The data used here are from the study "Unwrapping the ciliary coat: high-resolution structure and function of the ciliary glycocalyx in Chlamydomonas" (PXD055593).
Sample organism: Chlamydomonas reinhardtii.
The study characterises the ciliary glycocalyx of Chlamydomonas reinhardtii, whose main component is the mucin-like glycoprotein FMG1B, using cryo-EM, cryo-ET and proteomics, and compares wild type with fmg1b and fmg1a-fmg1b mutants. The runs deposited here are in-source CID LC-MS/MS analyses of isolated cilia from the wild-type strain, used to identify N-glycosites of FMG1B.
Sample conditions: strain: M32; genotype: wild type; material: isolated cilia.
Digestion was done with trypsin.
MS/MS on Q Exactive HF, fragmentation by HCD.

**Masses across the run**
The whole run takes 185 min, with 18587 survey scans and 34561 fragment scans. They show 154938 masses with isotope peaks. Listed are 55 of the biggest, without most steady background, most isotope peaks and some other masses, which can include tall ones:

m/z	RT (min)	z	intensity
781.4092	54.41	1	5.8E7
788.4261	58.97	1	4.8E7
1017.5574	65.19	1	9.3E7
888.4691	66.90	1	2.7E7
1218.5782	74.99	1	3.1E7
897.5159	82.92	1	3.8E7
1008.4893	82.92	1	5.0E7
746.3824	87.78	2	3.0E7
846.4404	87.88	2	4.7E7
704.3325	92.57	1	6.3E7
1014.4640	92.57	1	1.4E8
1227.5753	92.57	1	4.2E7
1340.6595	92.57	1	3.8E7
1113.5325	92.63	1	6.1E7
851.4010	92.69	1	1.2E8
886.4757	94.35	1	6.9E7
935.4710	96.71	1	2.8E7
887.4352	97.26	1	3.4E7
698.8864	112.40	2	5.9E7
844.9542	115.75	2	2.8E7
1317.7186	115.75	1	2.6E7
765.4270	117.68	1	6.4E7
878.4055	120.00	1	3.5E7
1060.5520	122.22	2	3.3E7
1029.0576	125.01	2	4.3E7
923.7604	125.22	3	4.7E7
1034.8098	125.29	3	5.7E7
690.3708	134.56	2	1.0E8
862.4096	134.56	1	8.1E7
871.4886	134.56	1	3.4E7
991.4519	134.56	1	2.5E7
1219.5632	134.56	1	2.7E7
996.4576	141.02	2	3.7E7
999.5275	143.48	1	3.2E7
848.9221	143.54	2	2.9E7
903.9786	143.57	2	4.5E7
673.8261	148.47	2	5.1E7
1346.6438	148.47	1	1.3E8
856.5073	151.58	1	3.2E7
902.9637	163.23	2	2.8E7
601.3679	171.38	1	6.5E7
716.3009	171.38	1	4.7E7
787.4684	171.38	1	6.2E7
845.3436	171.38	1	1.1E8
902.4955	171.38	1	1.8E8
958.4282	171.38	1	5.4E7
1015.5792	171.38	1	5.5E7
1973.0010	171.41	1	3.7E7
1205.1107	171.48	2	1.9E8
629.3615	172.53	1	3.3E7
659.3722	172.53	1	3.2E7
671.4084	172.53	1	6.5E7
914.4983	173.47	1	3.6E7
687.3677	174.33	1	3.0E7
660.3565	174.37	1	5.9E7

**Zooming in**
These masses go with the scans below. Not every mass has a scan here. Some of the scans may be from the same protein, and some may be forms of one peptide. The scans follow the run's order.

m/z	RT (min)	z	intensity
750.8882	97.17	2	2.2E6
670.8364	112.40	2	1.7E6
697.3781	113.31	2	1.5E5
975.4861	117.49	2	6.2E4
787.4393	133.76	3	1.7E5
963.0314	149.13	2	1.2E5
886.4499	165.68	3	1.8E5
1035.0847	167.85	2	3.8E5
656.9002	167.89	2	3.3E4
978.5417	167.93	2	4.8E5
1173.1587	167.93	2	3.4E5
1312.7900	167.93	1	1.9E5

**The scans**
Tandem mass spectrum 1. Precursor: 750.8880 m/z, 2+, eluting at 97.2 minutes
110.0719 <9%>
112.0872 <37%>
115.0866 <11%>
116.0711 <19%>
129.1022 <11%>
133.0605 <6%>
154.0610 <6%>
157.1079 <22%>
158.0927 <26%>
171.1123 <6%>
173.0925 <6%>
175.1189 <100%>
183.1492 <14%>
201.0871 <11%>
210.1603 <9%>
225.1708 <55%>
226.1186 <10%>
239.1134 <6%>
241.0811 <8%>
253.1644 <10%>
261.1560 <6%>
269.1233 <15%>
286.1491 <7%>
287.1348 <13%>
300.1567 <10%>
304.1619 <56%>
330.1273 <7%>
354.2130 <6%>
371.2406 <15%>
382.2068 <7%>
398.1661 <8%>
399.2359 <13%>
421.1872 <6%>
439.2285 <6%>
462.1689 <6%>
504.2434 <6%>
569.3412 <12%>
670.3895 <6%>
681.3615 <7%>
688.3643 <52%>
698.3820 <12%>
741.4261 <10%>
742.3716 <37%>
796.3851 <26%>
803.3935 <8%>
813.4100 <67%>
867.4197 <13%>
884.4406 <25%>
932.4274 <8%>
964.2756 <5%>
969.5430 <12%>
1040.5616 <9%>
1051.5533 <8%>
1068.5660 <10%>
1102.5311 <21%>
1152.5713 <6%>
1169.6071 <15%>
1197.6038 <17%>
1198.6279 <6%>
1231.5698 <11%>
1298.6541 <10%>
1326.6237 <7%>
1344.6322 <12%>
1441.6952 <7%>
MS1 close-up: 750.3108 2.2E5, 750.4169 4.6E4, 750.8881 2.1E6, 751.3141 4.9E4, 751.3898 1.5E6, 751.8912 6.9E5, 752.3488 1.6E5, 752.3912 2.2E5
Proposed peptides:
1. RLEGLEDALAEER: 99%
Source protein: Uncharacterized protein (CHLRE_11g468850v5, A0A2K3D882)
Ion assignments:
175.1189	y1
304.1619	y2
504.2434	y4
688.3643	y6
803.3935	y7
932.4274	y8
1102.5311	y10
1231.5698	y11
399.2359	b3
569.3412	b5
698.3820	b6
813.4100	b7
884.4406	b8
1068.5660	b10
1197.6038	b11
157.1079	y1-H2O
158.0927	y1-NH3
286.1491	y2-H2O
287.1348	y2-NH3
253.1644	b2-NH3
382.2068	b3-NH3
439.2285	b4-NH3
681.3615	b6-NH3
796.3851	b7-NH3
867.4197	b8-NH3
1051.5533	b10-NH3
371.2406	a3
670.3895	a6
742.3716	p-NH3^2
171.1123	GL internal
173.0925	AE-CO internal
201.0871	AE internal
300.1567	LEG internal
330.1273	AEE internal
112.0872	Imm-R-NH3

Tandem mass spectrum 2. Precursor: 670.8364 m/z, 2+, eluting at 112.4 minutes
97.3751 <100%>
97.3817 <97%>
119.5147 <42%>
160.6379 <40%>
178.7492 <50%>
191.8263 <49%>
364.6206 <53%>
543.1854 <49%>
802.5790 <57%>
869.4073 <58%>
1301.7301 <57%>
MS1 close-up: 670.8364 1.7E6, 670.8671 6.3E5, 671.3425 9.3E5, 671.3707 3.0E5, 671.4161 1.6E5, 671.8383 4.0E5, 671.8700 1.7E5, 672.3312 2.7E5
Proposed peptides:
1. IMNIDKFMNSK: 45%
Source protein: Nucleotide-diphospho-sugar transferase domain-containing protein (CHLRE_02g111000v5, A8I3B1), if the peptide is right
Ion assignments:
869.4073	y7

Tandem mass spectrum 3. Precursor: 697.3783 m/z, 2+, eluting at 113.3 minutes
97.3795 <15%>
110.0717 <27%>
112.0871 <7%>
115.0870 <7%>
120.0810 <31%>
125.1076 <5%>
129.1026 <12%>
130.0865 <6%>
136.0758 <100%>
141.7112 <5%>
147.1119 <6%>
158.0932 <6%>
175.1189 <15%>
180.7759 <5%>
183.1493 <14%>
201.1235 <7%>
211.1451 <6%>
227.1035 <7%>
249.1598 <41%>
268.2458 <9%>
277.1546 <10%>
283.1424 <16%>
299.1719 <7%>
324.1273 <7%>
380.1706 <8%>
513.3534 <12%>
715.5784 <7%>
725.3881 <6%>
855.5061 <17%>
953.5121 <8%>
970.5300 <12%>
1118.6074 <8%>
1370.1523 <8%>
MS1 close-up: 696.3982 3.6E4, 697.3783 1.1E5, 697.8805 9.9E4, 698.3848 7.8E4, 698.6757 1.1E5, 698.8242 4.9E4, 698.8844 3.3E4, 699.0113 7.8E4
Proposed peptides:
1. LYFDLNDRPLK: 99%
Source protein: Dynein 14 kDa light chain, flagellar outer arm (Q39591)
Ion assignments:
147.1119	y1
513.3534	y4
855.5061	y7
970.5300	y8
277.1546	b2
129.1026	y1-H2O
130.0865	y1-NH3
725.3881	y6-NH3
953.5121	y8-NH3
249.1598	a2
183.1493	PL-CO internal
211.1451	PL internal
112.0871	Imm-R-NH3
120.0810	Imm-F
136.0758	Imm-Y

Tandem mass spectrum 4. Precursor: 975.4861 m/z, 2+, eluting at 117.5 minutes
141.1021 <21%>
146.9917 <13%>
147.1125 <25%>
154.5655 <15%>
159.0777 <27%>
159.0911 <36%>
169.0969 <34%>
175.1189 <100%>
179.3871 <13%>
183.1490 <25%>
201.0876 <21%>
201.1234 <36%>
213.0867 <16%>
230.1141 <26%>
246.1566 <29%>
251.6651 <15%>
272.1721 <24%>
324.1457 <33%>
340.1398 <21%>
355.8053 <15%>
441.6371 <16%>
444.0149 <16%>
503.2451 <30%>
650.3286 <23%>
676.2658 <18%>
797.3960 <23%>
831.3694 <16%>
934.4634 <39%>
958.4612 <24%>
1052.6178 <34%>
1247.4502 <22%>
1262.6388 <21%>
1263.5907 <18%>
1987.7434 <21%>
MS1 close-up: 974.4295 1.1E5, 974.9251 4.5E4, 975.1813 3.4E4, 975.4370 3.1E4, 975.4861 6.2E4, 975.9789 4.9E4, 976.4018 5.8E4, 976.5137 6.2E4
Proposed peptides:
1. SAAEESLNTLHFATMATR: 90%
Source protein: Kinesin motor domain-containing protein (CHLRE_10g424300v5, A0A2K3D9E0)
Ion assignments:
175.1189	y1
650.3286	y6
797.3960	y7
934.4634	y8
1262.6388	y11
159.0777	b2
230.1141	b3

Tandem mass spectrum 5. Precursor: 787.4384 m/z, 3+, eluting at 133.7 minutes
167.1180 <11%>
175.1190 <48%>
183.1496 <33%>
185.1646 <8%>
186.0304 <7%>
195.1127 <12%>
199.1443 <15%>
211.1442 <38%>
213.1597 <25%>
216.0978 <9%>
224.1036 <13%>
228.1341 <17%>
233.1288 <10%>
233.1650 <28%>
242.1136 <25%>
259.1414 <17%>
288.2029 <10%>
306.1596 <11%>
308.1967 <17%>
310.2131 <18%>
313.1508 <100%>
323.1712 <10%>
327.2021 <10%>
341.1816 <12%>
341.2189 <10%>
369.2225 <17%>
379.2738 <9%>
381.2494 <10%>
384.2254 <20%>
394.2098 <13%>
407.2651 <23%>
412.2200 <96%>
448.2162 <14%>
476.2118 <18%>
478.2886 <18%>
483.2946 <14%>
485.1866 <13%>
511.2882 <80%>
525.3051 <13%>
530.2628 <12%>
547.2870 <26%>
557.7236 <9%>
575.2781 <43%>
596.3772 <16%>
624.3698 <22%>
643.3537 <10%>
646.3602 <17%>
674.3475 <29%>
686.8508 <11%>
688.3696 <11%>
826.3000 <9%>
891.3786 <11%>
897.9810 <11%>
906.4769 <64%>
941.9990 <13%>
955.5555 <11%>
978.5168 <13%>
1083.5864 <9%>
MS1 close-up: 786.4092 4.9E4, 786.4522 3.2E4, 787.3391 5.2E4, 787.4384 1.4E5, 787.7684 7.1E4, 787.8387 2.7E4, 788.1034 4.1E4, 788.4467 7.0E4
Proposed peptides:
1. PPLVAAPGVSVGSGTDLVSMRPPR: 90%
Source protein: MYND-type domain-containing protein (CHLRE_02g087000v5, A0A2K3E0Z5)
Ion assignments:
175.1190	y1
369.2225	y3
955.5555	y8
686.8508	y13^2
906.4769	y18^2
941.9990	y19^2
1083.5864	y22^2
195.1127	b2
308.1967	b3
407.2651	b4
167.1180	a2

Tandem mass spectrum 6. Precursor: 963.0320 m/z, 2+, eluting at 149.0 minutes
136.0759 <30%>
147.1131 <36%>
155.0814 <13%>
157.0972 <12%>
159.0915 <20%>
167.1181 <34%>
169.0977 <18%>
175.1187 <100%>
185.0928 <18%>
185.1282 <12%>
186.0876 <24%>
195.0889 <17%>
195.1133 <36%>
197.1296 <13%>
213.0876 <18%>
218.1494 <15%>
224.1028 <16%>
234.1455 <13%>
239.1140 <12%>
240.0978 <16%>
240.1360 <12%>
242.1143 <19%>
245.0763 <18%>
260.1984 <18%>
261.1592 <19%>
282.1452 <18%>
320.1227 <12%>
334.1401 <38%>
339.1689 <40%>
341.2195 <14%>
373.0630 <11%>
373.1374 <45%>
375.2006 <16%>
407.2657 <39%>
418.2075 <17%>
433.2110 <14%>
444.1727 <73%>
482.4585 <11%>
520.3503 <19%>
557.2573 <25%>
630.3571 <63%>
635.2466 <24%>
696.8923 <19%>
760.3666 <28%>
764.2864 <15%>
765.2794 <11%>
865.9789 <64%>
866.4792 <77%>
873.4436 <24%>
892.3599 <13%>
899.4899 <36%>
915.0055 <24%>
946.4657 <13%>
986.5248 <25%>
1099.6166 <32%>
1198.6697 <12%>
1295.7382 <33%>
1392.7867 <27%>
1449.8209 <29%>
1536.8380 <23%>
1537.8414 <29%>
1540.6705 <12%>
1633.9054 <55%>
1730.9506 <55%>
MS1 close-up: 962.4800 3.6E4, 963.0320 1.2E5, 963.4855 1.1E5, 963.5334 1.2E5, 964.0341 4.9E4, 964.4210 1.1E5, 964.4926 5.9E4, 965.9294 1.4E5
Proposed peptides:
1. PPPPSGPPVLILNAAEAER: 99%
Source protein: MYND-type domain-containing protein (CHLRE_02g087000v5, A0A2K3E0Z5)
Ion assignments:
175.1187	y1
375.2006	y3
760.3666	y7
873.4436	y8
986.5248	y9
1099.6166	y10
1198.6697	y11
1295.7382	y12
1392.7867	y13
696.8923	y13^2
1449.8209	y14
1536.8380	y15
1633.9054	y16
1730.9506	y17
865.9789	y17^2
195.1133	b2
167.1181	a2
224.1028	PSG-H2O internal
242.1143	PSG internal
282.1452	PPS internal
339.1689	PPSG internal
341.2195	ILN internal
407.2657	PPVL internal
520.3503	PPVLI internal
866.4792	y17^2 M+1
1537.8414	y15 M+1

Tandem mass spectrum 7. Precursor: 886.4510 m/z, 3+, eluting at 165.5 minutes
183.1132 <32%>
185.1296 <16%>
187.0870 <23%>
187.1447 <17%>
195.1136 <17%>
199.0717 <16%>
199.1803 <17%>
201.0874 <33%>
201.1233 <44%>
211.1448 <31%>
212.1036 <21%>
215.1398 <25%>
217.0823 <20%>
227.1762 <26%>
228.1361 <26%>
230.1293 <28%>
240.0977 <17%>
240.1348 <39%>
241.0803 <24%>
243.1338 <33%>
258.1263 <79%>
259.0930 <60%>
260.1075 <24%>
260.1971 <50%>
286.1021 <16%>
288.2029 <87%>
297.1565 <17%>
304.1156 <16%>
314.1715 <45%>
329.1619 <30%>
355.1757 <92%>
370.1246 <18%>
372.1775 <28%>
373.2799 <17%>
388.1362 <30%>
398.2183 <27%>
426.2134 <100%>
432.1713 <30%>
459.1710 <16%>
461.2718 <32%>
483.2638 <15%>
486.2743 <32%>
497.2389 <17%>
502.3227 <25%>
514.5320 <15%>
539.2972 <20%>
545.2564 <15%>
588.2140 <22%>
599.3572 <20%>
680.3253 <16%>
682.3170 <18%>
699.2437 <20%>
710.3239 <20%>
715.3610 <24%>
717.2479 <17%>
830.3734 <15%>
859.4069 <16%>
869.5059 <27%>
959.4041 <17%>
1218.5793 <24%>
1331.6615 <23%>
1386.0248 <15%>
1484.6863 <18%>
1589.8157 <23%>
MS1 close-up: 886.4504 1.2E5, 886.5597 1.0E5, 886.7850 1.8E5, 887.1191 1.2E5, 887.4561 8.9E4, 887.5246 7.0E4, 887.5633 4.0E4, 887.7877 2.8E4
Proposed peptides:
1. PAWALSSEQVEKLEEAEEEELLK: 90%
Source protein: Uncharacterized protein (CHLRE_10g458600v5, A0A2K3DBQ1)
Ion assignments:
260.1971	y2
373.2799	y3
187.1447	y3^2
502.3227	y4
1218.5793	y10
1331.6615	y11
355.1757	b3
426.2134	b4
539.2972	b5
398.2183	a4
286.1021	SSE-H2O internal
304.1156	SSE internal
329.1619	AWA internal
370.1246	EEE-H2O internal
372.1775	LEE internal
388.1362	EEE internal
432.1713	SSEQ internal
459.1710	EEAE internal

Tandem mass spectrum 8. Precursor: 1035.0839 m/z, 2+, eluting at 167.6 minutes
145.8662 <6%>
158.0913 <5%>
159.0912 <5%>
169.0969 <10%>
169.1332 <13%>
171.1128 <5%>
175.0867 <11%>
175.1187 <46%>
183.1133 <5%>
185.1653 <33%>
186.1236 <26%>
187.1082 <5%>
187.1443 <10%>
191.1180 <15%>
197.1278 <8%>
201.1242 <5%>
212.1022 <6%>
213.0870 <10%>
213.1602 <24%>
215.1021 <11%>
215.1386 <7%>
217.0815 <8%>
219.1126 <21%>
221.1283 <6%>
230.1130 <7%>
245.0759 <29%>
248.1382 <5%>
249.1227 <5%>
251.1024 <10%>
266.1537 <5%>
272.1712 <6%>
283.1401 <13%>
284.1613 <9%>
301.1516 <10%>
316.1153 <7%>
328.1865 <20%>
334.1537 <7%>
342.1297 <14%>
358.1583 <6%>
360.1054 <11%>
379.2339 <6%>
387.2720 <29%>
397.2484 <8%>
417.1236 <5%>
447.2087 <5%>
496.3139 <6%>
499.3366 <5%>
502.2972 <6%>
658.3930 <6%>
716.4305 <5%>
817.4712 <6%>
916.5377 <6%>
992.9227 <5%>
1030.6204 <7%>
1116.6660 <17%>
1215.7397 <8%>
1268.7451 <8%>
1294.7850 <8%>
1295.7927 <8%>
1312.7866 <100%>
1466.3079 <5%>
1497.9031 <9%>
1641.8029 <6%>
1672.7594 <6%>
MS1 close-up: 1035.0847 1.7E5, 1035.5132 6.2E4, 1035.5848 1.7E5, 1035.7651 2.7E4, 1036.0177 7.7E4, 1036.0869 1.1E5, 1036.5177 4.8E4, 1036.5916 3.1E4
Proposed peptides:
1. IVDEDGKPVSIVTLTDVLR: 99%
Source protein: CBS domain-containing protein (CHLRE_12g528000v5, A8J5B8)
Ion assignments:
175.1187	y1
387.2720	y3
502.2972	y4
716.4305	y6
817.4712	y7
916.5377	y8
1116.6660	y10
1215.7397	y11
1312.7866	y12
1497.9031	y14
213.1602	b2
328.1865	b3
158.0913	y1-NH3
1294.7850	y12-H2O
185.1653	a2
169.0969	VS-H2O internal
169.1332	PV-CO internal
183.1133	SI-H2O internal
186.1236	GK internal
187.1082	VS internal
187.1443	TL-CO internal
197.1278	PV internal
201.1242	SI internal
215.1021	VD internal
215.1386	TL internal
217.0815	TD internal
245.0759	DE internal
284.1613	PVS internal
301.1516	DGK internal
360.1054	DED internal
417.1236	DEDG internal
496.3139	PVSIV internal
1295.7927	y12-H2O M+1

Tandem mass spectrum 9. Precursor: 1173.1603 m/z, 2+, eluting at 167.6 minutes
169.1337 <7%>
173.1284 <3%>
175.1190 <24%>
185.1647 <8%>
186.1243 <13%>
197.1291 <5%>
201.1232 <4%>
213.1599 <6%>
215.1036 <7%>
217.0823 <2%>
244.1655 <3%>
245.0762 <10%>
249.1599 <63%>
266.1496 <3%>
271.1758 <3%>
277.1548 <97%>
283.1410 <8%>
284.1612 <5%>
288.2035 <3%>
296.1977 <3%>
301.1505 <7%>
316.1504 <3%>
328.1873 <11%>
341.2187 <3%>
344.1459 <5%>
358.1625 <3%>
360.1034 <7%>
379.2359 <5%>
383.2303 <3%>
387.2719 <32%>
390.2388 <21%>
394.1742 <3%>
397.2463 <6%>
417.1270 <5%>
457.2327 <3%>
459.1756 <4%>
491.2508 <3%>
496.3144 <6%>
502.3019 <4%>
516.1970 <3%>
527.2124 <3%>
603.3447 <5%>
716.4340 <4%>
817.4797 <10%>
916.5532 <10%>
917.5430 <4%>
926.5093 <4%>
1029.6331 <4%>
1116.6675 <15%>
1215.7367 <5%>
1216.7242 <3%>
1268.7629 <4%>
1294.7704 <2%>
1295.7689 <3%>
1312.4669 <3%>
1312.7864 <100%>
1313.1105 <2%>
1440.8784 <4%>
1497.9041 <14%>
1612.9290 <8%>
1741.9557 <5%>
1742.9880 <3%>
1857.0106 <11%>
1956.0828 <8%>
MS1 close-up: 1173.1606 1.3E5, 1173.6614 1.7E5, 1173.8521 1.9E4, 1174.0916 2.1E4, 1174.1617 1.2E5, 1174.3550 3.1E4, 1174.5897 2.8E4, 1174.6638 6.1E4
Compared with scan 8, the neutral mass is about 276.15 Da heavier. Shared peaks include scan 8's y4, y6, y7, y8, y10, y11, y12 and y14.
Proposed peptides:
1. IYIVDEDGKPVSIVTLTDVLR: 99%
Source protein: CBS domain-containing protein (CHLRE_12g528000v5, A8J5B8)
Ion assignments:
175.1190	y1
288.2035	y2
387.2719	y3
502.3019	y4
603.3447	y5
716.4340	y6
817.4797	y7
916.5532	y8
1029.6331	y9
1116.6675	y10
1215.7367	y11
1312.7864	y12
1440.8784	y13
1497.9041	y14
1612.9290	y15
1741.9557	y16
1857.0106	y17
1956.0828	y18
277.1548	b2
390.2388	b3
271.1758	y2-NH3
1294.7704	y12-H2O
1295.7689	y12-NH3
249.1599	a2
169.1337	PV-CO internal
173.1284	SI-CO internal
185.1647	IV-CO internal
186.1243	GK internal
197.1291	PV internal
201.1232	SI internal
213.1599	IV internal
215.1036	VD internal
217.0823	TD internal
245.0762	DE internal
266.1496	PVS-H2O internal
284.1612	PVS internal
301.1505	DGK internal
316.1504	TDV internal
328.1873	IVD internal
344.1459	VDE internal
360.1034	DED internal
397.2463	PVSI internal
417.1270	DEDG internal
457.2327	IVDE internal
459.1756	VDED internal
491.2508	YIVD internal
496.3144	PVSIV internal

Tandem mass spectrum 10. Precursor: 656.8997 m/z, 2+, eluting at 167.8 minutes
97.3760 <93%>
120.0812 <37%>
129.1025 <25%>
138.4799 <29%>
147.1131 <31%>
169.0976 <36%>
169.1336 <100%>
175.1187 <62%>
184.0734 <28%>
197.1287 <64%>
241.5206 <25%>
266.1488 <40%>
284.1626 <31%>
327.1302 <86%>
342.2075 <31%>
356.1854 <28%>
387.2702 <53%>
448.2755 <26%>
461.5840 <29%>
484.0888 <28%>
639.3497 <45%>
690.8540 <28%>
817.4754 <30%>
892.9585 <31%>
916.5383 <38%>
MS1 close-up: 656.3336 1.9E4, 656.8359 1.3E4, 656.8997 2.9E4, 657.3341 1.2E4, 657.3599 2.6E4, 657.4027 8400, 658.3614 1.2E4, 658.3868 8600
Against scan 8, the neutral mass is about 756.37 Da lighter. Shared peaks include scan 8's y1, y3, y7 and y8.
Proposed peptides:
1. PVSIVTLTDVLR: 99%
Source protein: CBS domain-containing protein (CHLRE_12g528000v5, A8J5B8)
Ion assignments:
175.1187	y1
387.2702	y3
817.4754	y7
916.5383	y8
197.1287	b2
284.1626	b3
266.1488	b3-H2O
169.1336	a2

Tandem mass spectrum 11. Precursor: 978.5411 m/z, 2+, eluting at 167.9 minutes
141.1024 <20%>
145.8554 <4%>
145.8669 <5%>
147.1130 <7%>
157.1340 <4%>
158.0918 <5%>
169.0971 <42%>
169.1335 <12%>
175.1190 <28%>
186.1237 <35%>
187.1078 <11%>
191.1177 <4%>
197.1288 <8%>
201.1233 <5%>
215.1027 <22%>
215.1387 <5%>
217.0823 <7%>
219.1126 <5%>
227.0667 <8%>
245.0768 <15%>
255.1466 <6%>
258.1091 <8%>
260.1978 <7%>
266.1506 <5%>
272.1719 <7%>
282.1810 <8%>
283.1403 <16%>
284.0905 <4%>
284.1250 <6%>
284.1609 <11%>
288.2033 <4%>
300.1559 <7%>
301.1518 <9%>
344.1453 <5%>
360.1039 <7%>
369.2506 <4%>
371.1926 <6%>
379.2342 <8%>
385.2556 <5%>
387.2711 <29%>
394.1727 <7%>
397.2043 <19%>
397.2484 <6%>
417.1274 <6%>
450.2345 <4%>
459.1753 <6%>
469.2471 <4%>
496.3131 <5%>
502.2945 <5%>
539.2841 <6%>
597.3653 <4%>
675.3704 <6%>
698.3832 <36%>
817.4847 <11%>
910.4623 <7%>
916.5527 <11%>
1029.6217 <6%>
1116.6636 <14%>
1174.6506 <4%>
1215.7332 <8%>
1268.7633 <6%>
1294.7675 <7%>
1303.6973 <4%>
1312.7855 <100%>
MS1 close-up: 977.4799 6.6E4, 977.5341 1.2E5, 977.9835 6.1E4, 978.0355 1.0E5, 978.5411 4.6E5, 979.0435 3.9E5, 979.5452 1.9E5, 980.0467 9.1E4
Against scan 8, the neutral mass is about 113.09 Da lighter. Recurring here: that scan's y1, y3, y4, y7, y8, y10, y11 and y12. Moved by the same mass: that scan's b3 to 215.1027 (b2 here).
Proposed peptides:
1. VDEDGKPVSIVTLTDVLR: 99%
Source protein: CBS domain-containing protein (CHLRE_12g528000v5, A8J5B8)
Ion assignments:
175.1190	y1
288.2033	y2
387.2711	y3
502.2945	y4
817.4847	y7
916.5527	y8
1029.6217	y9
1116.6636	y10
1215.7332	y11
1312.7855	y12
215.1027	b2
344.1453	b3
459.1753	b4
158.0918	y1-NH3
1294.7675	y12-H2O
187.1078	a2
266.1506	PVS-H2O internal
284.1609	PVS internal
301.1518	DGK internal
360.1039	DED internal
417.1274	DEDG internal
496.3131	PVSIV internal
597.3653	PVSIVT internal

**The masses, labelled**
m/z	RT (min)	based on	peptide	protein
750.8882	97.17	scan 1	RLEGLEDALAEER	Uncharacterized protein (A0A2K3D882)
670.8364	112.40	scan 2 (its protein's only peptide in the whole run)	IMNIDKFMNSK (only a guess)	Nucleotide-diphospho-sugar transferase domain-containing protein (A8I3B1), if the peptide is right (rests on one peptide)
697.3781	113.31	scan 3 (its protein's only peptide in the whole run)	LYFDLNDRPLK	Dynein 14 kDa light chain, flagellar outer arm (Q39591) (rests on one peptide)
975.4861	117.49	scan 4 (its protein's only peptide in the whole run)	SAAEESLNTLHFATMATR	Kinesin motor domain-containing protein (A0A2K3D9E0) (rests on one peptide)
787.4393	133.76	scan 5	PPLVAAPGVSVGSGTDLVSMRPPR	MYND-type domain-containing protein (A0A2K3E0Z5)
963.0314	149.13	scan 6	PPPPSGPPVLILNAAEAER	MYND-type domain-containing protein (A0A2K3E0Z5)
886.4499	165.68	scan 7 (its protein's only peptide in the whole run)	PAWALSSEQVEKLEEAEEEELLK	Uncharacterized protein (A0A2K3DBQ1) (rests on one peptide)
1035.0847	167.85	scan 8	IVDEDGKPVSIVTLTDVLR	CBS domain-containing protein (A8J5B8)
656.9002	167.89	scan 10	PVSIVTLTDVLR	CBS domain-containing protein (A8J5B8)
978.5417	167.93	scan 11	VDEDGKPVSIVTLTDVLR	CBS domain-containing protein (A8J5B8)
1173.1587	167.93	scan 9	IYIVDEDGKPVSIVTLTDVLR	CBS domain-containing protein (A8J5B8)
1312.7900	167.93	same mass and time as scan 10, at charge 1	PVSIVTLTDVLR	CBS domain-containing protein (A8J5B8)

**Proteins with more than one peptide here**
- Scans 5 and 6: 2 peptides of MYND-type domain-containing protein (CHLRE_02g087000v5, A0A2K3E0Z5). These scans cover residues 2069-2087 and 2211-2234 of its 2242 residues.
- Scans 8, 9, 10 and 11: 4 peptides of CBS domain-containing protein (CHLRE_12g528000v5, A8J5B8). These scans cover residues 346-366 of its 409 residues.